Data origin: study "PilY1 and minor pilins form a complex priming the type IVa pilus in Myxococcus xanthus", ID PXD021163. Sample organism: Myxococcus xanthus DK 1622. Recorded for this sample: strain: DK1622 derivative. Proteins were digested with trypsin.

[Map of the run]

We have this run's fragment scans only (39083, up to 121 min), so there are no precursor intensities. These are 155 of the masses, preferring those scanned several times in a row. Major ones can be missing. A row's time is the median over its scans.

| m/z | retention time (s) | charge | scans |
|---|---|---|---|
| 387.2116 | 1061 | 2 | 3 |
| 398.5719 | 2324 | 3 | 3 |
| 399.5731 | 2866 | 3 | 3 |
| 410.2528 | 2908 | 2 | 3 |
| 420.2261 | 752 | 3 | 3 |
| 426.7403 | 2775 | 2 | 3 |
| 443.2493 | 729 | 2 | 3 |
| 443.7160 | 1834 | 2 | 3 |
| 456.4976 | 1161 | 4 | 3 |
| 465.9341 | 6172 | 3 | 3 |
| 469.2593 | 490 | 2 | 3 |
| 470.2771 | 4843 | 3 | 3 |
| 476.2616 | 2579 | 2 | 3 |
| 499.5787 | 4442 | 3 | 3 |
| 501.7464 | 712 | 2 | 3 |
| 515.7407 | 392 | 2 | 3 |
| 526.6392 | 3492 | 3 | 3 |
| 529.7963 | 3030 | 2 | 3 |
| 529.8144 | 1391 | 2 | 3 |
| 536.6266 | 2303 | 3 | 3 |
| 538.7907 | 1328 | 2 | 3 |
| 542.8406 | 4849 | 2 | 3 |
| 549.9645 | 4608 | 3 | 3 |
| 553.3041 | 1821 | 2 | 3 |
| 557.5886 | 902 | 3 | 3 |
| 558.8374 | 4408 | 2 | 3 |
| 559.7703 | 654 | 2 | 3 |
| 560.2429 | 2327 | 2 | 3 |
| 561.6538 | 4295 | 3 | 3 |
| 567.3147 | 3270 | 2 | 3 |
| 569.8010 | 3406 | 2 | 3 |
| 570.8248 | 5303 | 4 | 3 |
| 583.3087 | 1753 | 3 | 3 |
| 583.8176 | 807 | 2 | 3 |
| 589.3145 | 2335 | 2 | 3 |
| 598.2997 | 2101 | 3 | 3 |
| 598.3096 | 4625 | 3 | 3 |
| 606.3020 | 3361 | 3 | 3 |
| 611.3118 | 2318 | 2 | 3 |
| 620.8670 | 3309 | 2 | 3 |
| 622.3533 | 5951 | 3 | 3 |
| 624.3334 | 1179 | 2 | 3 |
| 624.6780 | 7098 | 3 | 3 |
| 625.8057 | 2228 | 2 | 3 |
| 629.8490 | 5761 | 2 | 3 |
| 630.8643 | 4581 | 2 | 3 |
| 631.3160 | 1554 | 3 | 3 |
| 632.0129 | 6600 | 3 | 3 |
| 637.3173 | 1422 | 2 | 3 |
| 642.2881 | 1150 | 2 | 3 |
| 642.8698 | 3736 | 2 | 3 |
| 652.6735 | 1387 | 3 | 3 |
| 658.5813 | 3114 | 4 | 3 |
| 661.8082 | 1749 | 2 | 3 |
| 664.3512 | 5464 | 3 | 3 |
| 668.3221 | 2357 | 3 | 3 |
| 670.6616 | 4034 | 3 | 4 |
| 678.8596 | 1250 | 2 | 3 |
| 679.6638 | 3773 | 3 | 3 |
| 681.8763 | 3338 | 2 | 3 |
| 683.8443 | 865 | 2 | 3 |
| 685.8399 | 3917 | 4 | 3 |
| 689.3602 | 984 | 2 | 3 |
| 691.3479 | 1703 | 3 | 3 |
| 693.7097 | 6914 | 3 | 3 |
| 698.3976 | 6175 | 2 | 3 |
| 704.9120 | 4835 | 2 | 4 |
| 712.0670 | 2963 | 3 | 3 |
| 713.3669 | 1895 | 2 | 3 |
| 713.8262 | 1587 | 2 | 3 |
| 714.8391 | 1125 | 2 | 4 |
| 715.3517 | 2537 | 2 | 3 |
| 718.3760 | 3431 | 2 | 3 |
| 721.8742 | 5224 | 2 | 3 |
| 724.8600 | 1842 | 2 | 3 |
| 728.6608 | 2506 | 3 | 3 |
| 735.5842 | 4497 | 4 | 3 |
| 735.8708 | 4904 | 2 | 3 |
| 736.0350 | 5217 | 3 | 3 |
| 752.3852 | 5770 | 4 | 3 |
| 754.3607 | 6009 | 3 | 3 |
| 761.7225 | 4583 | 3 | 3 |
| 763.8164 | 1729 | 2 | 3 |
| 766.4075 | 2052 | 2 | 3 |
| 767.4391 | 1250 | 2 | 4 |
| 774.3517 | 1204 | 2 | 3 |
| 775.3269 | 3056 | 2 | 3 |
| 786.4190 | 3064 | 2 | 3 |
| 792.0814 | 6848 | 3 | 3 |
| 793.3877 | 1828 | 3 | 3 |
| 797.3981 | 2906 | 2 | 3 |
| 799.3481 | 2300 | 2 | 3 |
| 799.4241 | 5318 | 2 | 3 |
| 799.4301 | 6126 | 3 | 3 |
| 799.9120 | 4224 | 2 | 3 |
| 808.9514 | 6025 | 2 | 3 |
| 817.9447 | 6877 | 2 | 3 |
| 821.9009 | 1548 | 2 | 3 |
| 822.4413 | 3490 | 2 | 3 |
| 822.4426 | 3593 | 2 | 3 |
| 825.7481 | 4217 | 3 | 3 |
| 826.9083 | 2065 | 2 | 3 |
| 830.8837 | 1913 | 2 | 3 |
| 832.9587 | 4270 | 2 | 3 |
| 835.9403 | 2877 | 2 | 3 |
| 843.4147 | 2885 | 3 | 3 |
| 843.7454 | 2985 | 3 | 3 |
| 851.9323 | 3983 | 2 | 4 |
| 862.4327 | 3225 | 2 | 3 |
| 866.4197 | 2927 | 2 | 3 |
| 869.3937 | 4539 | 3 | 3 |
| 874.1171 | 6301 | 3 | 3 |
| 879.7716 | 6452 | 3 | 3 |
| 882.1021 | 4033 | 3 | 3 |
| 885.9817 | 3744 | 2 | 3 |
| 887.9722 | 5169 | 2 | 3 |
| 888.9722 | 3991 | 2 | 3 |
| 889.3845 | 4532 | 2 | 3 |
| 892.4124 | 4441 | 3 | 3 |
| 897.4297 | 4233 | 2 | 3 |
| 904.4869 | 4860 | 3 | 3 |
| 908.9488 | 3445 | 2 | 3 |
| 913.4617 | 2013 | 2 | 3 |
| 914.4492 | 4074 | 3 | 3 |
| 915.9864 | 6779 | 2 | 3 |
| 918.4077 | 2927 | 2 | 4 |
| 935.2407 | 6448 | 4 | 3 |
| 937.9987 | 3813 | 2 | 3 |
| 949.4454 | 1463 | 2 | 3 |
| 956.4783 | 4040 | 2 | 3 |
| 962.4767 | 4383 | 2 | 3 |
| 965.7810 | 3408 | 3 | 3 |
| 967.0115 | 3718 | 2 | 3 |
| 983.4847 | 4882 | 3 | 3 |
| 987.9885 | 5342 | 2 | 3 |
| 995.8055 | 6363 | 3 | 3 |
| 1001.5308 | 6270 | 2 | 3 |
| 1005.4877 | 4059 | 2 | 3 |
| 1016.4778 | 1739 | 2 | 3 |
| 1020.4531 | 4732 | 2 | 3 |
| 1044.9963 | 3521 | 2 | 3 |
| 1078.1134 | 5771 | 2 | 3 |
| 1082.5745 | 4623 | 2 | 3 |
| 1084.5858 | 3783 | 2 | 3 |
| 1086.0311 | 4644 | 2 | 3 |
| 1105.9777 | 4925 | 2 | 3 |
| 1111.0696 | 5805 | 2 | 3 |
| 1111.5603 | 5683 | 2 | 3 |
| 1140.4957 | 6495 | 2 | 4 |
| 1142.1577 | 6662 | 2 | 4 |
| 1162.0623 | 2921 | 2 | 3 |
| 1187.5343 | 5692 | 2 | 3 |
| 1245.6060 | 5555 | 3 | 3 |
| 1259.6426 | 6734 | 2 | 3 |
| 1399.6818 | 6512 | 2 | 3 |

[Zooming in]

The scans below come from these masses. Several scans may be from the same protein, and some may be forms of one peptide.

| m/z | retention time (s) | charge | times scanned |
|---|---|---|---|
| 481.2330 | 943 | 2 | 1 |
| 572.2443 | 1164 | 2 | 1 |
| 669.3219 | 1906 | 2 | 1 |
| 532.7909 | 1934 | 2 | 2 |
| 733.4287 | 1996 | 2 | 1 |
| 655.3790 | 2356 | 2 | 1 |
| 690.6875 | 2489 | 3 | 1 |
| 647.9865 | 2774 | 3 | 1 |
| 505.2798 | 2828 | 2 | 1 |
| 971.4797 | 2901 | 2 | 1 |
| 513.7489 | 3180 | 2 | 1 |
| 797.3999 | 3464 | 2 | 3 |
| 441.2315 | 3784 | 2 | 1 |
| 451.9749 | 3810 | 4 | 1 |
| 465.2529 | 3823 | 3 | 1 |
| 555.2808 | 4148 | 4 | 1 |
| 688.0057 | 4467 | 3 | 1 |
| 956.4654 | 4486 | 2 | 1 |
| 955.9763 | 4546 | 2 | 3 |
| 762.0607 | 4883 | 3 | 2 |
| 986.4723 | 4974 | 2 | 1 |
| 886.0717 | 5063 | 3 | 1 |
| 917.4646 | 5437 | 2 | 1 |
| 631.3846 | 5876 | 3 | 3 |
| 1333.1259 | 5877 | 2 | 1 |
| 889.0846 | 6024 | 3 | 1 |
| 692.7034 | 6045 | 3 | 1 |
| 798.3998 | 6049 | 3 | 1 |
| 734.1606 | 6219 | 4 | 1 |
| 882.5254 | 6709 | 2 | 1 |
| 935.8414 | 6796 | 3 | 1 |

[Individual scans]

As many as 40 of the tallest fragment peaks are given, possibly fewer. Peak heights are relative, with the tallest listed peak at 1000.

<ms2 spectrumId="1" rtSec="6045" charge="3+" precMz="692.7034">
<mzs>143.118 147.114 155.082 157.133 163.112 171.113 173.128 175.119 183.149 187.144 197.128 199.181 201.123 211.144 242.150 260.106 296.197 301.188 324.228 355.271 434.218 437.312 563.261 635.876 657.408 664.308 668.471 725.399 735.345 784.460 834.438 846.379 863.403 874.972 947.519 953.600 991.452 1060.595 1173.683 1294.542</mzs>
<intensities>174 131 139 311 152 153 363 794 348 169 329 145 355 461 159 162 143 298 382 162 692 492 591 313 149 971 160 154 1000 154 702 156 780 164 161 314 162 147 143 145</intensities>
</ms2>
Ion assignments: 175.12 is y1 +R, 434.22 is y4 +GMA, 563.26 is y5 +E, 664.31 is y6 +T, 735.35 is y7 +A, 863.40 is y8 +Q, 991.45 is y9 +Q, 1294.54 is y12 +GDM, 355.27 is b3 +LKL, 668.47 is b6 +LSL, 953.60 is b9 +IGD, 846.38 is y8-NH3, 143.12 is IG-CO internal, 171.11 is IG internal, 173.13 is LS-CO internal, 201.12 is LS internal, 260.11 is MQ internal
Top candidate: LKLLSLIGDMQQATEGMAR with an M+1 precursor
Probability correct: 0.99
Could also be: none close

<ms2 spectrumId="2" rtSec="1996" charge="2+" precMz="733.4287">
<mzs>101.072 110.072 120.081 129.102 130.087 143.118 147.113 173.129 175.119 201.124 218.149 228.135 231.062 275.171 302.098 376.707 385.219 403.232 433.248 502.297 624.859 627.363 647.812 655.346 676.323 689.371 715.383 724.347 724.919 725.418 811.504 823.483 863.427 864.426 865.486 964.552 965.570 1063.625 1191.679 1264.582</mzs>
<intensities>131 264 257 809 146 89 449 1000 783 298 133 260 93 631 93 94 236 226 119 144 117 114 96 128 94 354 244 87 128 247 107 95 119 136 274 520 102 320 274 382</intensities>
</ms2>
Ion assignments: 147.11 is y1 +K, 218.15 is y2 +A, 275.17 is y3 +G, 403.23 is y4 +Q, 502.30 is y5 +V, 811.50 is y8 +PLV, 655.35 is b6, 376.71 is b7++ +P, 865.49 is b8 +L, 433.25 is b8++, 964.55 is b9 +V, 1063.63 is b10 +V, 1191.68 is b11 +Q, 624.86 is b12++ +G, 129.10 is y1-H2O, 130.09 is y1-NH3, 201.12 is y2-NH3, 385.22 is y4-H2O, 724.92 is p-NH3++, 228.14 is VQ internal, 101.07 is immonium Q
Top candidate: RIAENAPLVVQGAK
Probability correct: 0.99
Could also be: none close

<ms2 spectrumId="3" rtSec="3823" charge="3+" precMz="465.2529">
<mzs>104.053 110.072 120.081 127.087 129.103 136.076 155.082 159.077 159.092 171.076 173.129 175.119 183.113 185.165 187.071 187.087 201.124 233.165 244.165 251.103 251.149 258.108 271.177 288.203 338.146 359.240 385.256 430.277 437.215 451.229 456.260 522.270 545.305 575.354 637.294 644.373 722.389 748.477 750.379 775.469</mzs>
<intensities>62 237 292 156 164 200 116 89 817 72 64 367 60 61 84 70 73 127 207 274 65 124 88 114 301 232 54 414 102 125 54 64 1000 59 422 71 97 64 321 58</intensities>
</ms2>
Ion assignments: 175.12 is y1 +R, 288.20 is y2 +I, 359.24 is y3 +A, 430.28 is y4 +A, 545.31 is y5 +D, 644.37 is y6 +V, 338.15 is b3 +AEH, 451.23 is b4 +I, 522.27 is b5 +A, 637.29 is b6 +D, 750.38 is b7 +L, 271.18 is y2-NH3, 722.39 is a7, 159.08 is AD-CO internal, 187.07 is AD internal, 251.15 is HI internal, 258.11 is DAA internal, 437.22 is HIAD internal, 110.07 is immonium H
Top candidate: AEHIADLVDAAIR
Probability correct: 0.99
Could also be: none close

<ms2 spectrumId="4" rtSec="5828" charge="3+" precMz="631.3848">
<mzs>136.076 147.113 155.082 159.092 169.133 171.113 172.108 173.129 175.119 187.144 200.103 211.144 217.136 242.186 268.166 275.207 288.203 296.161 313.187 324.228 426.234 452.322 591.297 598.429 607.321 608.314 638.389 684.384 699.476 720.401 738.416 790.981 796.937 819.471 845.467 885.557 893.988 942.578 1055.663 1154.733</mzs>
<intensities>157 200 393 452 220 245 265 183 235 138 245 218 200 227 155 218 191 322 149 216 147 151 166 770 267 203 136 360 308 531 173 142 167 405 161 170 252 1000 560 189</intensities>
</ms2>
Ion assignments: 147.11 is y1 +K, 275.21 is y2 +K, 598.43 is y5 +PLL, 699.48 is y6 +T, 885.56 is y7 +W, 942.58 is y8 +G, 1055.66 is y9 +L, 1154.73 is y10 +V, 200.10 is b2 +QA, 313.19 is b3 +L, 738.42 is b8, 296.16 is b3-NH3, 607.32 is b7-H2O, 720.40 is b8-H2O, 819.47 is b9-H2O, 172.11 is a2, 155.08 is GP internal, 171.11 is LG internal, 211.14 is PL internal, 242.19 is LK internal, 268.17 is LGP internal, 324.23 is PLL internal, 452.32 is PLLK internal, 159.09 is immonium W
Top candidate: QALGPTGLVLGWTPLLKK
Probability correct: 0.99
Could also be: none close

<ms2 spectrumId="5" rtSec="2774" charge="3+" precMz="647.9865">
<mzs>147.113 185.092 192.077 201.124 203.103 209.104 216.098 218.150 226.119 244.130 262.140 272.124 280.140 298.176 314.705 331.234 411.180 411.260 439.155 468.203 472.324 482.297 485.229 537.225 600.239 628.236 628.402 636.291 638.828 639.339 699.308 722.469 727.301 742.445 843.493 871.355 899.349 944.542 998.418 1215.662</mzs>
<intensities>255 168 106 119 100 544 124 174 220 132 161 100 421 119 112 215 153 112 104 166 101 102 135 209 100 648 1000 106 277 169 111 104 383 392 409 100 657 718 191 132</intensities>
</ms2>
Ion assignments: 147.11 is y1 +K, 218.15 is y2 +A, 331.23 is y3 +L, 628.40 is y6 +PSL, 314.71 is y6++, 742.45 is y7 +N, 843.49 is y8 +T, 944.54 is y9 +T, 1215.66 is y12 +DGV, 209.10 is b2 +AH, 280.14 is b3 +A, 411.18 is b4 +M, 468.20 is b5 +G, 628.24 is b6 +C[Carbamidomethyl], 727.30 is b7 +V, 899.35 is b9 +DG, 998.42 is b10 +V, 201.12 is y2-NH3, 600.24 is a6, 699.31 is a7, 871.36 is a9, 185.09 is PS internal, 203.10 is TT internal, 216.10 is TN internal, 272.12 is VDG internal, 298.18 is PSL internal, 411.26 is PSLL internal, 482.30 is PSLLA internal
Top candidate: AHAMGC[Carbamidomethyl]VDGVTTNPSLLAK
Probability correct: 0.99
Could also be: none close

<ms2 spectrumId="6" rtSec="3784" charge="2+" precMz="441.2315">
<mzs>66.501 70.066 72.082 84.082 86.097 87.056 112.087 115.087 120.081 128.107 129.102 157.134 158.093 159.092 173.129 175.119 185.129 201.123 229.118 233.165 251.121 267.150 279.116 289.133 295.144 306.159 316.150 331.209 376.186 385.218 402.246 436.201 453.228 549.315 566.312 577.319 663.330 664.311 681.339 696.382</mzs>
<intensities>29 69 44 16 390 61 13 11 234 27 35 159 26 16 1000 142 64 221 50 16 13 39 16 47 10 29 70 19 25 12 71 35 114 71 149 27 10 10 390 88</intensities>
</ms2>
Ion assignments: 175.12 is y1 +R, 306.16 is y2 +M, 453.23 is y3 +F, 566.31 is y4 +I, 681.34 is y5 +D, 201.12 is b2 +SL, 316.15 is b3 +D, 158.09 is y1-NH3, 289.13 is y2-NH3, 436.20 is y3-NH3, 663.33 is y5-H2O, 664.31 is y5-NH3, 173.13 is a2, 229.12 is LD internal, 251.12 is FM-CO internal, 279.12 is FM internal, 376.19 is DIF internal, 86.10 is immonium L/I, 112.09 is immonium R-NH3, 120.08 is immonium F
Top candidate: SLDIFMR
Probability correct: 0.99
Could also be: none close

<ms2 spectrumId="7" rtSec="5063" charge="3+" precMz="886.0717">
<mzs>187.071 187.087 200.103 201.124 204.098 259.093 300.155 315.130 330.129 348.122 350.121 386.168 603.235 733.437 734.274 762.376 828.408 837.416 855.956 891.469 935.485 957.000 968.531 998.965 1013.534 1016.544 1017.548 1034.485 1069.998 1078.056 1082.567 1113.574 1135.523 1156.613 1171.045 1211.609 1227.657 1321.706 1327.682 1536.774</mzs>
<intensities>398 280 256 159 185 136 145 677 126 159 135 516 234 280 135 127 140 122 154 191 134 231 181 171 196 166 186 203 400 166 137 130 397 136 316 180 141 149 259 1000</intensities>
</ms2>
Ion assignments: 733.44 is y7, 1082.57 is y10 +FSD, 1211.61 is y11 +E, 1536.77 is y14 +PEV, 837.42 is y15++ +H, 998.97 is y17++ +C[Carbamidomethyl]Y, 1034.49 is y18++ +A, 1070.00 is y19++ +A, 1135.52 is y20++ +M, 1171.05 is y21++ +A, 187.07 is b2 +DA, 315.13 is b3 +Q, 386.17 is b4 +A, 828.41 is y15-H2O++, 200.10 is AQ internal
Top candidate: DAQAMAAC[Carbamidomethyl]YHPEVEFSDAAFVGLR with an M+1 precursor
Probability correct: 0.99
Could also be: none close

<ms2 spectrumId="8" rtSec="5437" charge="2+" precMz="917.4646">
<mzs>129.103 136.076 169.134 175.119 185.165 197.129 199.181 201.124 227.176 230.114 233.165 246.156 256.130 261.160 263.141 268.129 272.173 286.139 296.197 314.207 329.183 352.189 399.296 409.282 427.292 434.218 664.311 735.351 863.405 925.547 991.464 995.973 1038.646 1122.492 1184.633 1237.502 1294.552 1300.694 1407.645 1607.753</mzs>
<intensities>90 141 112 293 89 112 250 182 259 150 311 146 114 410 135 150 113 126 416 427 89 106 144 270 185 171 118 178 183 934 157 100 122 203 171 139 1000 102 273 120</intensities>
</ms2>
Ion assignments: 175.12 is y1 +R, 246.16 is y2 +A, 434.22 is y4 +GM, 664.31 is y6 +TE, 735.35 is y7 +A, 863.41 is y8 +Q, 991.46 is y9 +Q, 1294.55 is y12 +GDM, 1407.65 is y13 +I, 1607.75 is y15 +SL, 227.18 is b2 +LL, 314.21 is b3 +S, 427.29 is b4 +L, 296.20 is b3-H2O, 409.28 is b4-H2O, 199.18 is a2, 399.30 is a4, 201.12 is LS internal, 286.14 is IGD internal
Top candidate: LLSLIGDMQQATEGMAR
Probability correct: 0.99
Could also be: none close

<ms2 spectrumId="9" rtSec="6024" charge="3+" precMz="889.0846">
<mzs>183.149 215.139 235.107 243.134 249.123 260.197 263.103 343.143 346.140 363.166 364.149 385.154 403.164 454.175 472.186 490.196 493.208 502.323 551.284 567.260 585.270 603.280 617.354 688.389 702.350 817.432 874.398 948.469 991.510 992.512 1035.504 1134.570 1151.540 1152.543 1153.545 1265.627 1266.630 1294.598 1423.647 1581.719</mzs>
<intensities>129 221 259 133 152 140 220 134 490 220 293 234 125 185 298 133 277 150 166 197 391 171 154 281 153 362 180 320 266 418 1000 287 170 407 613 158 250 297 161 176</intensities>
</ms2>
Ion assignments: 260.20 is y2 +IK, 502.32 is y4 +EL, 617.35 is y5 +D, 688.39 is y6 +A, 817.43 is y7 +E, 948.47 is y8 +M, 1035.50 is y9 +S, 1134.57 is y10 +V, 1294.60 is y11 +C[Carbamidomethyl], 1423.65 is y12 +E, 1581.72 is y14 +SA, 243.13 is b2 +EI, 403.16 is b3 +C[Carbamidomethyl], 490.20 is b4 +S, 603.28 is b5 +I, 702.35 is b6 +V, 874.40 is b8 +DG, 385.15 is b3-H2O, 472.19 is b4-H2O, 585.27 is b5-H2O, 1153.55 is b11-H2O, 215.14 is a2
Top candidate: EIC[Carbamidomethyl]SIVDGPISAEC[Carbamidomethyl]VSMEADELIK
Probability correct: 0.99
Could also be: none close
Further peaks fit a co-eluting peptide: DFTFIC[Carbamidomethyl]PTEIAEFGK (2+, m/z 887.92): 263.10 is b2, 364.15 is b3, 551.28 is y5, 991.51 is y9, 1151.54 is y10

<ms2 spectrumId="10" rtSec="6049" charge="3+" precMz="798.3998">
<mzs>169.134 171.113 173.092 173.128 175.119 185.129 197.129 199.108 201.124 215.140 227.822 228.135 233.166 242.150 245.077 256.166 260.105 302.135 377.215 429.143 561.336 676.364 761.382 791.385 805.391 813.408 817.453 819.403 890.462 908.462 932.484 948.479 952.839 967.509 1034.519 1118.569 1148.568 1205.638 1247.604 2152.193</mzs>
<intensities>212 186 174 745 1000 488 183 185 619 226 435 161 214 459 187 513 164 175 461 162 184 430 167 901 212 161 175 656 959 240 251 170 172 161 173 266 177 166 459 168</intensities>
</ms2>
Ion assignments: 175.12 is y1 +R, 377.22 is y3 +TT, 561.34 is y5 +AL, 676.36 is y6 +D, 791.39 is y7 +D, 890.46 is y8 +V, 1118.57 is y10 +DL, 1247.60 is y11 +E, 242.15 is b2 +LQ, 813.41 is b7, 171.11 is GI internal, 185.13 is AL internal, 197.13 is LT-H2O internal, 215.14 is LT internal, 228.14 is QV internal, 245.08 is ED internal
Top candidate: LQQVESQYGIEDLVDDALTTR
Probability correct: 0.99
Could also be: none close

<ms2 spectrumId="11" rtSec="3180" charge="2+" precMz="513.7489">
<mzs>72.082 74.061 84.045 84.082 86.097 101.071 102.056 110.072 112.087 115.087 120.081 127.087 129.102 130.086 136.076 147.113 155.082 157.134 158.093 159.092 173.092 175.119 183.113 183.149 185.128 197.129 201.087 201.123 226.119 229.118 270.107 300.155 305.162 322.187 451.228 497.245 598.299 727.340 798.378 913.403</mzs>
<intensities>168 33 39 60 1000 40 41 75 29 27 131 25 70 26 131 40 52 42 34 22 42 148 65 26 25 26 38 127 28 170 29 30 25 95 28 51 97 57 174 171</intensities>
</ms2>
Ion assignments: 175.12 is y1 +R, 322.19 is y2 +F, 451.23 is y3 +E, 598.30 is y4 +F, 727.34 is y5 +E, 798.38 is y6 +A, 913.40 is y7 +D, 229.12 is b2 +ID, 300.16 is b3 +A, 158.09 is y1-NH3, 305.16 is y2-NH3, 201.12 is a2, 173.09 is AE-CO internal, 201.09 is AE internal, 84.05 is immonium E-H2O, 86.10 is immonium L/I, 102.06 is immonium E, 112.09 is immonium R-NH3, 120.08 is immonium F
Top candidate: IDAEFEFR
Probability correct: 0.99
Could also be: none close

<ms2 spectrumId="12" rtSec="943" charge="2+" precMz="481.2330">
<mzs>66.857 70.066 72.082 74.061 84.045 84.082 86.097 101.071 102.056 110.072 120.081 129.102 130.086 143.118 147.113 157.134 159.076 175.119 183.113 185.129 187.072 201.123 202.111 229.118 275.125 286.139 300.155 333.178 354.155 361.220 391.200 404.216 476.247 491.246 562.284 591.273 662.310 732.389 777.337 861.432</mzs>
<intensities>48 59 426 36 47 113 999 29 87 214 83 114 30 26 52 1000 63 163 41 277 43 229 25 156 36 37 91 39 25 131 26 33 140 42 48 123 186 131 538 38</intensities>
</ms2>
Ion assignments: 175.12 is y1 +R, 361.22 is y3 +SV, 476.25 is y4 +D, 591.27 is y5 +D, 662.31 is y6 +A, 777.34 is y7 +D, 185.13 is b2 +AL, 300.16 is b3 +D, 157.13 is a2, 159.08 is DA-CO internal, 187.07 is DA internal, 201.12 is LD-CO internal, 229.12 is LD internal, 72.08 is immonium V, 86.10 is immonium L/I
Top candidate: ALDADDSVR
Probability correct: 0.99
Could also be: none close

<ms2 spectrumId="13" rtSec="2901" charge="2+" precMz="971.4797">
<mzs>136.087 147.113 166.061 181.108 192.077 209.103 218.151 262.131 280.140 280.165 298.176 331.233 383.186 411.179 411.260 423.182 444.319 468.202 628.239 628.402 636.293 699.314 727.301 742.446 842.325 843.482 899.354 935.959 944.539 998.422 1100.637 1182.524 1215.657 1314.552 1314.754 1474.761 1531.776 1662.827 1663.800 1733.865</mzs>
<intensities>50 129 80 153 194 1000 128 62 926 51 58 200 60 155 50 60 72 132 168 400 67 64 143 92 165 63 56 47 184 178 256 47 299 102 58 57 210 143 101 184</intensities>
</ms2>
The same neutral mass as scan 5, in a different charge state, but 2 min later. The peaks in common include scan 5's y1, y2, y3, y6, y7, y8, y9 and y12.
Ion assignments: 147.11 is y1 +K, 218.15 is y2 +A, 331.23 is y3 +L, 444.32 is y4 +L, 628.40 is y6 +PS, 742.45 is y7 +N, 843.48 is y8 +T, 944.54 is y9 +T, 1100.64 is y11 +GV, 1215.66 is y12 +D, 1474.76 is y14 +C[Carbamidomethyl]V, 1531.78 is y15 +G, 1662.83 is y16 +M, 1733.87 is y17 +A, 935.96 is y18++ +H, 209.10 is b2 +AH, 280.14 is b3 +A, 411.18 is b4 +M, 468.20 is b5 +G, 628.24 is b6 +C[Carbamidomethyl], 727.30 is b7 +V, 842.33 is b8 +D, 899.35 is b9 +G, 998.42 is b10 +V, 1314.55 is b13 +TTN, 262.13 is b3-H2O, 1182.52 is b12-H2O, 181.11 is a2, 383.19 is a4, 280.17 is PSL-H2O internal, 298.18 is PSL internal, 411.26 is PSLL internal
Top candidate: AHAMGC[Carbamidomethyl]VDGVTTNPSLLAK
Probability correct: 0.99
Could also be: none close

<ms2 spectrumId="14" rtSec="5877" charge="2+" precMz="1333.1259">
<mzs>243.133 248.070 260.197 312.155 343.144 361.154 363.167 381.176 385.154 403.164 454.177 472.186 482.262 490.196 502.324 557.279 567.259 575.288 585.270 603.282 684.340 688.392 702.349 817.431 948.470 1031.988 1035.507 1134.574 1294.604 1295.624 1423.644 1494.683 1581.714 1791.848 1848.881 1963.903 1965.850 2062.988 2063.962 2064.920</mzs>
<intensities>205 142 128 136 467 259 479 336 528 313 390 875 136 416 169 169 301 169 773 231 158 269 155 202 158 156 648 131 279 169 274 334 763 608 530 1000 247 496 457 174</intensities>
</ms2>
Same neutral mass as scan 9, in a different charge state, but 2 min earlier. Shared peaks include that scan's y6, y7, y8, y9, y10, y11, y12 and y14.
Ion assignments: 260.20 is y2 +IK, 502.32 is y4 +EL, 688.39 is y6 +AD, 817.43 is y7 +E, 948.47 is y8 +M, 1035.51 is y9 +S, 1134.57 is y10 +V, 1294.60 is y11 +C[Carbamidomethyl], 1423.64 is y12 +E, 1494.68 is y13 +A, 1581.71 is y14 +S, 1791.85 is y16 +PI, 1848.88 is y17 +G, 1963.90 is y18 +D, 2062.99 is y19 +V, 1031.99 is y19++, 243.13 is b2 +EI, 403.16 is b3 +C[Carbamidomethyl], 490.20 is b4 +S, 603.28 is b5 +I, 702.35 is b6 +V, 385.15 is b3-H2O, 472.19 is b4-H2O, 585.27 is b5-H2O, 684.34 is b6-H2O, 575.29 is a5, 248.07 is C[Carbamidomethyl]S internal, 343.14 is IC[Carbamidomethyl]S-H2O internal, 361.15 is IC[Carbamidomethyl]S internal
Top candidate: EIC[Carbamidomethyl]SIVDGPISAEC[Carbamidomethyl]VSMEADELIK
Probability correct: 0.99
Could also be: none close

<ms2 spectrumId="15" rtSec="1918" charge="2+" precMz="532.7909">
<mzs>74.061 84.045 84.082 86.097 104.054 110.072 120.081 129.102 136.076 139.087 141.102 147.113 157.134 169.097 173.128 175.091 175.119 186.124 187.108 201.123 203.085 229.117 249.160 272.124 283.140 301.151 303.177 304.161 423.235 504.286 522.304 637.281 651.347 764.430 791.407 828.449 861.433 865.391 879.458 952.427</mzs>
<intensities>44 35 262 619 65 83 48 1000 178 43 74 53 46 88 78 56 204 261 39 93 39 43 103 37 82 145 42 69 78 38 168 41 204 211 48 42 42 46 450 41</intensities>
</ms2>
Ion assignments: 175.12 is y1 +R, 423.24 is y3 +TF, 522.30 is y4 +V, 651.35 is y5 +E, 764.43 is y6 +L, 879.46 is y7 +D, 186.12 is b2 +GK, 301.15 is b3 +D, 169.10 is b2-NH3, 283.14 is b3-H2O, 173.13 is VT-CO internal, 201.12 is VT internal, 229.12 is DL internal, 74.06 is immonium T, 84.05 is immonium E-H2O, 84.08 is immonium K-NH3, 86.10 is immonium L/I, 120.08 is immonium F
Top candidate: GKDLEVTFR
Probability correct: 0.99
Could also be: none close

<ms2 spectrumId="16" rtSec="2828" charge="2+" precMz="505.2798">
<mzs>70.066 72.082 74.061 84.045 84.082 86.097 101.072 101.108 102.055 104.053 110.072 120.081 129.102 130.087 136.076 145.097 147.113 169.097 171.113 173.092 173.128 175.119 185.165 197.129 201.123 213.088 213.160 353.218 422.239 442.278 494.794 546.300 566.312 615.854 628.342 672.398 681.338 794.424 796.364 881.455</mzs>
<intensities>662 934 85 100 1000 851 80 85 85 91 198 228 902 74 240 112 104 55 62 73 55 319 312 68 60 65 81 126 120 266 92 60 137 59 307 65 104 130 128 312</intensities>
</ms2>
Compared with scan 6, this peptide measures about 128.10 Da heavier. Shared peaks include that scan's y1, y4 and y5.
Ion assignments: 175.12 is y1 +R, 566.31 is y4 +IFM, 681.34 is y5 +D, 794.42 is y6 +L, 881.46 is y7 +S, 101.11 is a1, 84.08 is immonium K-NH3, 86.10 is immonium L/I, 104.05 is immonium M, 120.08 is immonium F
Top candidate: KSLDIFMR
Probability correct: 0.99
Could also be: none close

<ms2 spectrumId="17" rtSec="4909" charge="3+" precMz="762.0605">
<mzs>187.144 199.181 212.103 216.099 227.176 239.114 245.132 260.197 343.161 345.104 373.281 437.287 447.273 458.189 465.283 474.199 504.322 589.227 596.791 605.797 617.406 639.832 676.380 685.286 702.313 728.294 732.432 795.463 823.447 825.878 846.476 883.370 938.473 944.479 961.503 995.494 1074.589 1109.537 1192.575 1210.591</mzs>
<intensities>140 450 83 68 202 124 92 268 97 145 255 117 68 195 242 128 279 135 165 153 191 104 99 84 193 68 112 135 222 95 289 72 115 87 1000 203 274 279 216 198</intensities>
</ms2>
Ion assignments: none
Top candidate: no confident match

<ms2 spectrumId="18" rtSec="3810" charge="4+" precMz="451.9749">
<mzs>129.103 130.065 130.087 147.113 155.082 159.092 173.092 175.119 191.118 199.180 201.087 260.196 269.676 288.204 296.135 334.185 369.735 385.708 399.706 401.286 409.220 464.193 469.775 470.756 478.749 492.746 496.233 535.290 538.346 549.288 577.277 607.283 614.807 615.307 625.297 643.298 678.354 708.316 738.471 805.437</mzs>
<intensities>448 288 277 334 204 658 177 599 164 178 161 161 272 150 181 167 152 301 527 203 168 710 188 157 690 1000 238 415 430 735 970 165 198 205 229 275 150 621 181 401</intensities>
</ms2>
Ion assignments: 175.12 is y1 +R, 464.19 is y3 +C[Carbamidomethyl]E, 577.28 is y4 +L, 708.32 is y5 +M, 334.19 is b6++, 399.71 is b7++ +M, 492.75 is b8++ +W, 549.29 is b9++ +L, 614.81 is b10++ +M, 155.08 is PG internal, 159.09 is immonium W, 615.31 is b10++ M+1
Top candidate: RREPGAMWLMLC[Carbamidomethyl]ER
Probability correct: 0.99
Could also be: none close
Further peaks fit a co-eluting peptide: ASHLSELEAESIHILR (4+, m/z 451.99): 288.20 is y2, 296.14 is b3, 401.29 is y3, 409.22 is b4, 538.35 is y4, 625.30 is b6

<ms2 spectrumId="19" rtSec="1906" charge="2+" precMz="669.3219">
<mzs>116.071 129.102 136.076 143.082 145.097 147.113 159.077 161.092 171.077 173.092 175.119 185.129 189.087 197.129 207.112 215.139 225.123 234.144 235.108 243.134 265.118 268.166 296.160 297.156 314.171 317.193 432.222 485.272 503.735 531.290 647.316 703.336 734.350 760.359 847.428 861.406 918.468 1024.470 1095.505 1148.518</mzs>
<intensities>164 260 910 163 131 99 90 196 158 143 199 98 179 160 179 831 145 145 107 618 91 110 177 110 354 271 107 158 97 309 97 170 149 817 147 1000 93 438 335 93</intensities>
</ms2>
Ion assignments: 175.12 is y1 +R, 317.19 is y3 +AA, 432.22 is y4 +D, 531.29 is y5 +V, 703.34 is y7 +GD, 760.36 is y8 +G, 861.41 is y9 +T, 1024.47 is y10 +Y, 1095.51 is y11 +A, 243.13 is b2 +EL, 314.17 is b3 +A, 503.74 is y10-H2O++, 225.12 is b2-H2O, 296.16 is b3-H2O, 215.14 is a2, 143.08 is AA internal, 159.08 is TG internal, 185.13 is LA internal, 207.11 is AY-CO internal, 235.11 is AY internal, 265.12 is YT internal, 136.08 is immonium Y
Top candidate: ELAYTGGDVDAAR
Probability correct: 0.99
Could also be: none close

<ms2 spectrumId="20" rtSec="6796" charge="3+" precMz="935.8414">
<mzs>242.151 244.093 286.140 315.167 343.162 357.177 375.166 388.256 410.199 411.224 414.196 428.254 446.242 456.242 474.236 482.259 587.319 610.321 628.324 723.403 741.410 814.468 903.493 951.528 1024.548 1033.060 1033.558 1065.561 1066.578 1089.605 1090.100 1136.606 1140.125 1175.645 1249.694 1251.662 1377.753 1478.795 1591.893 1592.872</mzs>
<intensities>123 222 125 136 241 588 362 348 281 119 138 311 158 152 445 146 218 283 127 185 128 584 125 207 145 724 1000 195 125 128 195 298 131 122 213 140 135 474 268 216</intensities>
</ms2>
Ion assignments: 388.26 is y4, 814.47 is y8, 951.53 is y9 +H, 1065.56 is y10 +N, 1136.61 is y11 +A, 1249.69 is y12 +L, 1377.75 is y13 +Q, 1478.80 is y14 +T, 1591.89 is y15 +I, 1033.06 is y19++, 1089.61 is y20++ +L, 1140.13 is y21++ +T, 1175.65 is y22++ +A, 242.15 is b3 +LGA, 357.18 is b4 +D, 456.24 is b5 +V, 628.32 is b7 +AT, 741.41 is b8 +L, 1024.55 is y19-NH3++, 610.32 is b7-H2O, 723.40 is b8-H2O, 428.25 is a5, 244.09 is GAD internal, 286.14 is ADV internal, 343.16 is GADV internal, 375.17 is PYN internal, 474.24 is PYNV internal, 587.32 is PYNVI internal, 1033.56 is y19++ M+1, 1090.10 is y20++ M+1
Top candidate: LGADVATLPYNVITQLANHPLTDAGIK
Probability correct: 0.99
Could also be: none close

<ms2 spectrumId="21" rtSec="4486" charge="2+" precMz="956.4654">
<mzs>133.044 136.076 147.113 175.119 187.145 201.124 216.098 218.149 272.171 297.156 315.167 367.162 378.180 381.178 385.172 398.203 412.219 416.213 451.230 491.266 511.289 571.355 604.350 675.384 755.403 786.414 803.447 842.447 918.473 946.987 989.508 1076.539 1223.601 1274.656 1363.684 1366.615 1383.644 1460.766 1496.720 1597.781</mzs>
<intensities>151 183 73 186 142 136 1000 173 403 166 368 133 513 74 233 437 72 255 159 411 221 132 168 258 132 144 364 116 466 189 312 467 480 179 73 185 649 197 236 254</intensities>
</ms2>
Ion assignments: 147.11 is y1 +K, 218.15 is y2 +A, 378.18 is y3 +C[Carbamidomethyl], 491.27 is y4 +L, 604.35 is y5 +L, 675.38 is y6 +A, 803.45 is y7 +Q, 918.47 is y8 +N[Deamidated], 989.51 is y9 +A, 1076.54 is y10 +S, 1223.60 is y11 +F, 1383.64 is y12 +C[Carbamidomethyl], 1496.72 is y13 +L, 1597.78 is y14 +T, 216.10 is b2 +TN, 315.17 is b3 +V, 416.21 is b4 +T, 201.12 is y2-NH3, 786.41 is y7-NH3, 451.23 is y8-NH3++, 1366.62 is y12-NH3, 297.16 is b3-H2O, 398.20 is b4-H2O, 511.29 is b5-H2O, 133.04 is immonium C(cam)
Top candidate: TNVTLC[Carbamidomethyl]FSAN[Deamidated]QALLC[Carbamidomethyl]AK
Probability correct: 0.99
Could also be: none close

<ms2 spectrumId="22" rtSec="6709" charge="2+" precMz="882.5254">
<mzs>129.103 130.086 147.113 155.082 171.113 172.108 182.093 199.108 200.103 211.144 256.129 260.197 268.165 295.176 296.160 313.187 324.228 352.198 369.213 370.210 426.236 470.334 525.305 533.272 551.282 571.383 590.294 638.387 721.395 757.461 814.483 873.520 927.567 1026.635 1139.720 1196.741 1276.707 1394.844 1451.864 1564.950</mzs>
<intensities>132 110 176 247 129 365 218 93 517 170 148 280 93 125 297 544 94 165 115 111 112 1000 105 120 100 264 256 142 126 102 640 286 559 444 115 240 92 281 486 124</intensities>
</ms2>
Compared with scan 4, the neutral mass is about 128.10 Da lighter. Recurring here: that scan's b2, b3 and y1. Shifted by that mass: that scan's y5 to 470.33 (y4 here), y6 to 571.38 (y5 here), y7 to 757.46 (y6 here), y8 to 814.48 (y7 here), y9 to 927.57 (y8 here).
Ion assignments: 147.11 is y1 +K, 260.20 is y2 +L, 470.33 is y4 +PL, 571.38 is y5 +T, 757.46 is y6 +W, 814.48 is y7 +G, 927.57 is y8 +L, 1026.64 is y9 +V, 1139.72 is y10 +L, 1196.74 is y11 +G, 1394.84 is y13 +PT, 1451.86 is y14 +G, 1564.95 is y15 +L, 200.10 is b2 +QA, 313.19 is b3 +L, 370.21 is b4 +G, 129.10 is y1-H2O, 130.09 is y1-NH3, 182.09 is b2-H2O, 295.18 is b3-H2O, 296.16 is b3-NH3, 352.20 is b4-H2O, 551.28 is b6-NH3, 721.40 is b8-NH3, 1276.71 is b13-H2O, 172.11 is a2, 873.52 is p-H2O++, 155.08 is GP internal, 171.11 is LG internal, 199.11 is PT internal, 211.14 is PL internal, 256.13 is GPT internal, 268.17 is LGP internal, 324.23 is PLL internal, 369.21 is LGPT internal
Top candidate: QALGPTGLVLGWTPLLK
Probability correct: 0.99
Could also be: none close

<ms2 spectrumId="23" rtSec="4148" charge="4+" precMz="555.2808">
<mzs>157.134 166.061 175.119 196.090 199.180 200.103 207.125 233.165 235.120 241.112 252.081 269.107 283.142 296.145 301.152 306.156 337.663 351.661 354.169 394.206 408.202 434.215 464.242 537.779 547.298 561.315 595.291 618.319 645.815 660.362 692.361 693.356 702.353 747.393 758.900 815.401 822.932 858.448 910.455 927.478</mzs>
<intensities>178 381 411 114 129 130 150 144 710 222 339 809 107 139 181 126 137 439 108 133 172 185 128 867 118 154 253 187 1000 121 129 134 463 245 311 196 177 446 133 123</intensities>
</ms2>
Ion assignments: 175.12 is y1 +R, 927.48 is y7, 464.24 is y7++, 537.78 is y8++ +F, 595.29 is y9++ +D, 645.82 is y10++ +T, 702.35 is y11++ +I, 758.90 is y12++ +L, 822.93 is y13++ +Q, 858.45 is y14++ +A, 618.32 is y15+++ +H, 269.11 is b2 +MH, 351.66 is b6++, 815.40 is b7 +L, 408.20 is b7++, 660.36 is y5-NH3, 747.39 is y6-NH3, 693.36 is y11-H2O++, 241.11 is a2, 200.10 is AQ internal, 207.13 is HP-CO internal, 235.12 is HP internal, 306.16 is PHA internal, 434.22 is PHAQ internal, 547.30 is PHAQL internal
Top candidate: MHPHAQLITDFYSAFQRR
Probability correct: 0.99
Could also be: none close

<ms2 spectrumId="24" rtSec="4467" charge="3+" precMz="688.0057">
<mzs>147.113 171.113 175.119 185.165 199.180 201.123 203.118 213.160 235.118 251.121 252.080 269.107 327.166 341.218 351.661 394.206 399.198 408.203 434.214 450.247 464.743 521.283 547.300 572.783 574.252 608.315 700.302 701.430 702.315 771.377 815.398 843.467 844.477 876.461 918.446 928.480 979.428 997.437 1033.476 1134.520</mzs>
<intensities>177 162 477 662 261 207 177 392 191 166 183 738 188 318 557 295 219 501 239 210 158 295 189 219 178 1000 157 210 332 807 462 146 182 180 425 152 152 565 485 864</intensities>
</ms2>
Compared with scan 23, the neutral mass is about 156.10 Da lighter. Shared peaks include scan 23's b2, b6++, b7, b7++ and y1. Moved by the same mass: that scan's y7 to 771.38 (y6 here).
Ion assignments: 175.12 is y1 +R, 450.25 is y3 +FQ, 521.28 is y4 +A, 608.32 is y5 +S, 771.38 is y6 +Y, 918.45 is y7 +F, 1033.48 is y8 +D, 1134.52 is y9 +T, 269.11 is b2 +MH, 574.25 is b5 +PHA, 702.32 is b6 +Q, 351.66 is b6++, 815.40 is b7 +L, 408.20 is b7++, 928.48 is b8 +I, 464.74 is b8++, 572.78 is b10++ +TD, 399.20 is b7-H2O++, 235.12 is HP internal, 434.21 is PHAQ internal, 547.30 is PHAQL internal
Top candidate: MHPHAQLITDFYSAFQR
Probability correct: 0.99
Could also be: none close

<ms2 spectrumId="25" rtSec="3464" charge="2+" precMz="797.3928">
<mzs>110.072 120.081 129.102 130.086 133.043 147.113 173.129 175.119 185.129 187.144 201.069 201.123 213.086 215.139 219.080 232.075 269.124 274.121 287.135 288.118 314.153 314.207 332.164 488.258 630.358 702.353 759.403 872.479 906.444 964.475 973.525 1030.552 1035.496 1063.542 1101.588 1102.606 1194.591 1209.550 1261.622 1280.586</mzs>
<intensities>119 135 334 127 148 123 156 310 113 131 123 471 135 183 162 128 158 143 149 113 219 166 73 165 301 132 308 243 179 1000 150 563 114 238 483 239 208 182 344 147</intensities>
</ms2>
Ion assignments: 175.12 is y1 +R, 488.26 is y5, 702.35 is y7 +VD, 906.44 is y9 +GF, 1209.55 is y12 +SSE, 1280.59 is y13 +A, 201.12 is b2 +SL, 314.21 is b3 +L, 173.13 is a2, 120.08 is immonium F
Top candidate: SLLASSEGFVDGAQGR
Probability correct: 0.90
Could also be: none close
Further peaks fit a co-eluting peptide: MSIC[Carbamidomethyl]AGTLESPTGIR (2+, m/z 796.89): 219.08 is b2, 332.16 is b3, 630.36 is y6, 759.40 is y7, 872.48 is y8, 973.53 is y9, 1030.55 is y10, 1101.59 is y11, 1261.62 is y12

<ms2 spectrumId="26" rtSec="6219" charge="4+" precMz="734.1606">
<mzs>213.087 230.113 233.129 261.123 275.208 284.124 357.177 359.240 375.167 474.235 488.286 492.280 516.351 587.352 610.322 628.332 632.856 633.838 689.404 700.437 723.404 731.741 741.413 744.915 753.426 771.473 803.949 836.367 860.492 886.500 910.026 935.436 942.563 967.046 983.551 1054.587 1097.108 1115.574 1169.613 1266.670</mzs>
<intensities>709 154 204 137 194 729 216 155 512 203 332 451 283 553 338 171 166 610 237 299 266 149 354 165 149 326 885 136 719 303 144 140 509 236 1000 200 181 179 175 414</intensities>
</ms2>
Against scan 20, the neutral mass is about 128.11 Da heavier. The peaks in common include scan 20's b4, b7 and b8. Shifted by that mass, divided by the ion's charge: scan 20's y8 to 942.56 (y9 here), y19++ to 1097.11 (y20++ here).
Ion assignments: 275.21 is y2 +KK, 516.35 is y5 +AGI, 942.56 is y9, 632.86 is y12++ +ANH, 753.43 is y14++ +QL, 803.95 is y15++ +T, 860.49 is y16++ +I, 910.03 is y17++ +V, 967.05 is y18++ +N, 1097.11 is y20++ +PY, 731.74 is y20+++, 357.18 is b4, 628.33 is b7 +VAT, 741.41 is b8 +L, 1115.57 is b11 +PYN, 744.92 is y14-NH3++, 610.32 is b7-H2O, 723.40 is b8-H2O, 230.11 is TQ internal, 233.13 is PY-CO internal, 261.12 is PY internal, 375.17 is PYN internal, 474.24 is PYNV internal
Top candidate: LGADVATLPYNVITQLANHPLTDAGIKK
Probability correct: 0.90
Could also be: none close
Further peaks fit a co-eluting peptide: IDETTFEVPDAPDALVEALR (3+, m/z 734.37): 359.24 is y3, 488.29 is y4, 587.35 is y5, 700.44 is y6, 771.47 is y7, 836.37 is b7, 886.50 is y8, 935.44 is b8, 983.55 is y9, 1054.59 is y10, 1169.61 is y11, 1266.67 is y12

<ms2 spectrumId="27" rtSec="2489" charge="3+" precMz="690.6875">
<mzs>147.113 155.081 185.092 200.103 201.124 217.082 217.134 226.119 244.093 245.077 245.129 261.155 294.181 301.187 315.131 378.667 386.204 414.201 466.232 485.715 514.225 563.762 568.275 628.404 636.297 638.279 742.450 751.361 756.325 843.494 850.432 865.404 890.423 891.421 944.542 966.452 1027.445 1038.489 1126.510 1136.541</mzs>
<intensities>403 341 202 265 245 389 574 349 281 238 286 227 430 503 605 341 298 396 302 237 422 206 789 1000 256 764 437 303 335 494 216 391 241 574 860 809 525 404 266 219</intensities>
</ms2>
Compared with scan 13, the neutral mass is about 128.10 Da heavier. Recurring here: scan 13's y1, y6, y7, y8 and y9. Shifted by that mass: scan 13's b6 to 756.33 (b7 here), b9 to 1027.45 (b10 here), b10 to 1126.51 (b11 here).
Ion assignments: 147.11 is y1 +K, 628.40 is y6, 742.45 is y7 +N, 843.49 is y8 +T, 944.54 is y9 +T, 756.33 is b7, 378.67 is b7++, 485.72 is b9++ +VD, 1027.45 is b10 +G, 514.23 is b10++, 1126.51 is b11 +V, 563.76 is b11++, 201.12 is y2-NH3
Top candidate: KAHAMGC[Carbamidomethyl]VDGVTTNPSLLAK
Probability correct: 0.90
Could also be: none close
Further peaks fit a co-eluting peptide: AGADVTNIGDGDFK (2+, m/z 690.33): 200.10 is b3, 294.18 is y2, 315.13 is b4, 414.20 is b5, 466.23 is y4, 638.28 is y6, 751.36 is y7, 865.40 is y8, 966.45 is y9

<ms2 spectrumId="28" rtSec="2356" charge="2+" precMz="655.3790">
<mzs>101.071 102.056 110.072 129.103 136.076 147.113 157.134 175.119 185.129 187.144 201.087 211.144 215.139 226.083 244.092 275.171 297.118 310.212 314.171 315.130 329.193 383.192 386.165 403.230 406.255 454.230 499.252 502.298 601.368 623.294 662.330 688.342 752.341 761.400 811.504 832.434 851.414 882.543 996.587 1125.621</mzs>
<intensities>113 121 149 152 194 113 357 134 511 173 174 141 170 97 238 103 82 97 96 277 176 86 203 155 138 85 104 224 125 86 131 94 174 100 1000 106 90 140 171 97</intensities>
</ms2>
Compared with scan 2, the neutral mass is about 156.10 Da lighter. The peaks in common include scan 2's y1, y3, y4, y5 and y8. Moved by the same mass: that scan's b6 to 499.25 (b5 here).
Ion assignments: 147.11 is y1 +K, 275.17 is y3 +GA, 403.23 is y4 +Q, 502.30 is y5 +V, 601.37 is y6 +V, 811.50 is y8 +PL, 406.26 is y8++, 882.54 is y9 +A, 996.59 is y10 +N, 1125.62 is y11 +E, 185.13 is b2 +IA, 314.17 is b3 +E, 499.25 is b5 +NA, 129.10 is y1-H2O, 157.13 is a2, 201.09 is AE internal, 211.14 is PL internal, 226.08 is EN-H2O internal, 244.09 is EN internal, 297.12 is AEN-H2O internal, 310.21 is PLV internal, 315.13 is AEN internal, 386.17 is AENA internal, 101.07 is immonium Q, 102.06 is immonium E
Top candidate: IAENAPLVVQGAK
Probability correct: 0.99
Could also be: none close

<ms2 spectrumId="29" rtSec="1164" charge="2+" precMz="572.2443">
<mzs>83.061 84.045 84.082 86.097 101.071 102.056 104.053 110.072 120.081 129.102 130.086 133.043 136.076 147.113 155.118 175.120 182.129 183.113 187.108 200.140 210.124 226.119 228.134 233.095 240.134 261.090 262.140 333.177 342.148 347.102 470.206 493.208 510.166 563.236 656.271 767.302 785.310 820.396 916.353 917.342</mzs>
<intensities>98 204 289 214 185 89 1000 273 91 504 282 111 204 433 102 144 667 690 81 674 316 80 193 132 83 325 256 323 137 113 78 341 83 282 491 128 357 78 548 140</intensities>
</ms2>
Ion assignments: 147.11 is y1 +K, 262.14 is y2 +D, 333.18 is y3 +A, 493.21 is y4 +C[Carbamidomethyl], 656.27 is y5 +Y, 785.31 is y6 +E, 916.35 is y7 +M, 228.13 is b2 +QV, 129.10 is y1-H2O, 130.09 is y1-NH3, 767.30 is y6-H2O, 210.12 is b2-H2O, 342.15 is b3-NH3, 470.21 is b4-H2O, 101.07 is a1, 200.14 is a2, 563.24 is p-H2O++, 233.10 is ME-CO internal, 261.09 is ME internal, 347.10 is C[Carbamidomethyl]AD internal, 510.17 is YC[Carbamidomethyl]AD internal, 84.05 is immonium E-H2O, 84.08 is immonium K-NH3, 102.06 is immonium E, 104.05 is immonium M, 133.04 is immonium C(cam), 136.08 is immonium Y
Top candidate: QVMEYC[Carbamidomethyl]ADK
Probability correct: 0.99
Could also be: none close

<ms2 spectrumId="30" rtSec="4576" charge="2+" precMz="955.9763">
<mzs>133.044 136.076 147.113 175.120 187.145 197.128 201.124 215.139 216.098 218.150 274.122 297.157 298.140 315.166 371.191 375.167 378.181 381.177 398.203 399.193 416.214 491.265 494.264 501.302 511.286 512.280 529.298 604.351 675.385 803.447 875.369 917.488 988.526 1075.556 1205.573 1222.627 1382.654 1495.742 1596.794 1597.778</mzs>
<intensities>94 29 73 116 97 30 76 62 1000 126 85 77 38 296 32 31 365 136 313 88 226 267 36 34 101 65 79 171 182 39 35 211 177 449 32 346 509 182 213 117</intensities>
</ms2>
Against scan 21, this peptide measures about 0.98 Da lighter. Recurring here: that scan's b4, y1, y2, y3, y4, y5, y6 and y7. Shifted by that mass: that scan's y8 to 917.49, y9 to 988.53, y10 to 1075.56, y11 to 1222.63, y12 to 1382.65.
Ion assignments: 147.11 is y1 +K, 218.15 is y2 +A, 378.18 is y3 +C[Carbamidomethyl], 491.27 is y4 +L, 604.35 is y5 +L, 675.39 is y6 +A, 803.45 is y7 +Q, 917.49 is y8 +N, 988.53 is y9 +A, 1075.56 is y10 +S, 1222.63 is y11 +F, 1382.65 is y12 +C[Carbamidomethyl], 1495.74 is y13 +L, 1596.79 is y14 +T, 216.10 is b2 +TN, 315.17 is b3 +V, 416.21 is b4 +T, 529.30 is b5 +L, 201.12 is y2-NH3, 297.16 is b3-H2O, 298.14 is b3-NH3, 398.20 is b4-H2O, 511.29 is b5-H2O, 501.30 is a5, 187.15 is TL-CO internal, 197.13 is TL-H2O internal, 215.14 is TL internal, 274.12 is LC[Carbamidomethyl] internal, 375.17 is TLC[Carbamidomethyl] internal, 133.04 is immonium C(cam)
Top candidate: TNVTLC[Carbamidomethyl]FSANQALLC[Carbamidomethyl]AK
Probability correct: 0.99
Could also be: none close

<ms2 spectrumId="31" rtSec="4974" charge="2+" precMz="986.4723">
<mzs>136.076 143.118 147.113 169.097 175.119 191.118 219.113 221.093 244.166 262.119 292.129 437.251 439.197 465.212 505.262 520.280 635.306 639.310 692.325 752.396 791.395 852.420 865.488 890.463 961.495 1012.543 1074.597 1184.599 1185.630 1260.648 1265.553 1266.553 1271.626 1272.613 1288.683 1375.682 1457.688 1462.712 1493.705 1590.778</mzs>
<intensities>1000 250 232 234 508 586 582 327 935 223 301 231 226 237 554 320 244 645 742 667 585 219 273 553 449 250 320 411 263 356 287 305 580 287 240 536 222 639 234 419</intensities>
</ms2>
Ion assignments: none
Top candidate: unidentified

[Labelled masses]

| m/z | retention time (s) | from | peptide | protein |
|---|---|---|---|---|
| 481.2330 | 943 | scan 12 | ALDADDSVR | Enoyl-CoA hydratase/isomerase family protein (Q1D045) |
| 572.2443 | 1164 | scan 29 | QVMEYC[Carbamidomethyl]ADK | Enoyl-CoA hydratase/isomerase family protein (Q1D045) |
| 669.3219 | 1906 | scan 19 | ELAYTGGDVDAAR | Enoyl-CoA hydratase/isomerase family protein (Q1D045) |
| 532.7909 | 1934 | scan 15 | GKDLEVTFR | SnoaL-like domain-containing protein (Q1CVW7) |
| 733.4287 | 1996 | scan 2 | RIAENAPLVVQGAK | Enoyl-CoA hydratase/isomerase family protein (Q1D045) |
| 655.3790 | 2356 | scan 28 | IAENAPLVVQGAK | Enoyl-CoA hydratase/isomerase family protein (Q1D045) |
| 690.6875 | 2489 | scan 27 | KAHAMGC[Carbamidomethyl]VDGVTTNPSLLAK | tal |
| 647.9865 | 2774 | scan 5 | AHAMGC[Carbamidomethyl]VDGVTTNPSLLAK | tal |
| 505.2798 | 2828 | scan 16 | KSLDIFMR | SnoaL-like domain-containing protein (Q1CVW7) |
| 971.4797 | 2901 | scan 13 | AHAMGC[Carbamidomethyl]VDGVTTNPSLLAK | tal |
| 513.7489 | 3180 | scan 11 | IDAEFEFR | SnoaL-like domain-containing protein (Q1CVW7) |
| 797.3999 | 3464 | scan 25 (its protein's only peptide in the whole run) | SLLASSEGFVDGAQGR | Lipoprotein (Q1DCY3) (rests on one peptide) |
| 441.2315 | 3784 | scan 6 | SLDIFMR | SnoaL-like domain-containing protein (Q1CVW7) |
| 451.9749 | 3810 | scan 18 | RREPGAMWLMLC[Carbamidomethyl]ER | SnoaL-like domain-containing protein (Q1CVW7) |
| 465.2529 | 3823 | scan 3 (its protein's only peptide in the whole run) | AEHIADLVDAAIR | abcA (rests on one peptide) |
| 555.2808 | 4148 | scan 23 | MHPHAQLITDFYSAFQRR | SnoaL-like domain-containing protein (Q1CVW7) |
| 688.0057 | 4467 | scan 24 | MHPHAQLITDFYSAFQR | SnoaL-like domain-containing protein (Q1CVW7) |
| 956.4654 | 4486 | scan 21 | TNVTLC[Carbamidomethyl]FSAN[Deamidated]QALLC[Carbamidomethyl]AK | tal |
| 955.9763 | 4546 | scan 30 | TNVTLC[Carbamidomethyl]FSANQALLC[Carbamidomethyl]AK | tal |
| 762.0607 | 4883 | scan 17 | not assigned | - |
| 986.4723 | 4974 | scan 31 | not assigned | - |
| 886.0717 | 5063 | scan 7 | DAQAMAAC[Carbamidomethyl]YHPEVEFSDAAFVGLR with an M+1 precursor | SnoaL-like domain-containing protein (Q1CVW7) |
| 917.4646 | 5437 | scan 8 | LLSLIGDMQQATEGMAR | Enoyl-CoA hydratase/isomerase family protein (Q1D045) |
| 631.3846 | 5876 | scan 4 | QALGPTGLVLGWTPLLKK | SnoaL-like domain-containing protein (Q1CVW7) |
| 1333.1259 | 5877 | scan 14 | EIC[Carbamidomethyl]SIVDGPISAEC[Carbamidomethyl]VSMEADELIK | tal |
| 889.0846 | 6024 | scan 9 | EIC[Carbamidomethyl]SIVDGPISAEC[Carbamidomethyl]VSMEADELIK | tal |
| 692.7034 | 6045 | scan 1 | LKLLSLIGDMQQATEGMAR with an M+1 precursor | Enoyl-CoA hydratase/isomerase family protein (Q1D045) |
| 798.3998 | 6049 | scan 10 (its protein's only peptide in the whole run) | LQQVESQYGIEDLVDDALTTR | CobQ/CobB/MinD/ParA nucleotide binding domain protein (Q1D727) (rests on one peptide) |
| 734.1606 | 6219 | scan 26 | LGADVATLPYNVITQLANHPLTDAGIKK | tal |
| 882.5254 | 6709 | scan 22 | QALGPTGLVLGWTPLLK | SnoaL-like domain-containing protein (Q1CVW7) |
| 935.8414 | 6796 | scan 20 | LGADVATLPYNVITQLANHPLTDAGIK | tal |

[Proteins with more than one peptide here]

- Scans 1, 2, 8, 12, 19, 28 and 29: 7 peptides of Enoyl-CoA hydratase/isomerase family protein (MXAN_5841, Q1D045). These scans cover residues 44-52, 91-109, 174-186 and 213-235 of its 275 residues.
- Scans 4, 6, 7, 11, 15, 16, 18, 22, 23 and 24: 10 peptides of SnoaL-like domain-containing protein (MXAN_7348, Q1CVW7). These scans cover residues 1-65, 95-102, 121-138 and 146-153 of its 160 residues.
- Scans 5, 9, 13, 14, 20, 21, 26, 27 and 30: 6 peptides of Probable transaldolase (tal, Q1CZW4). These scans cover residues 15-34, 45-68, 104-120 and 178-205 of its 223 residues.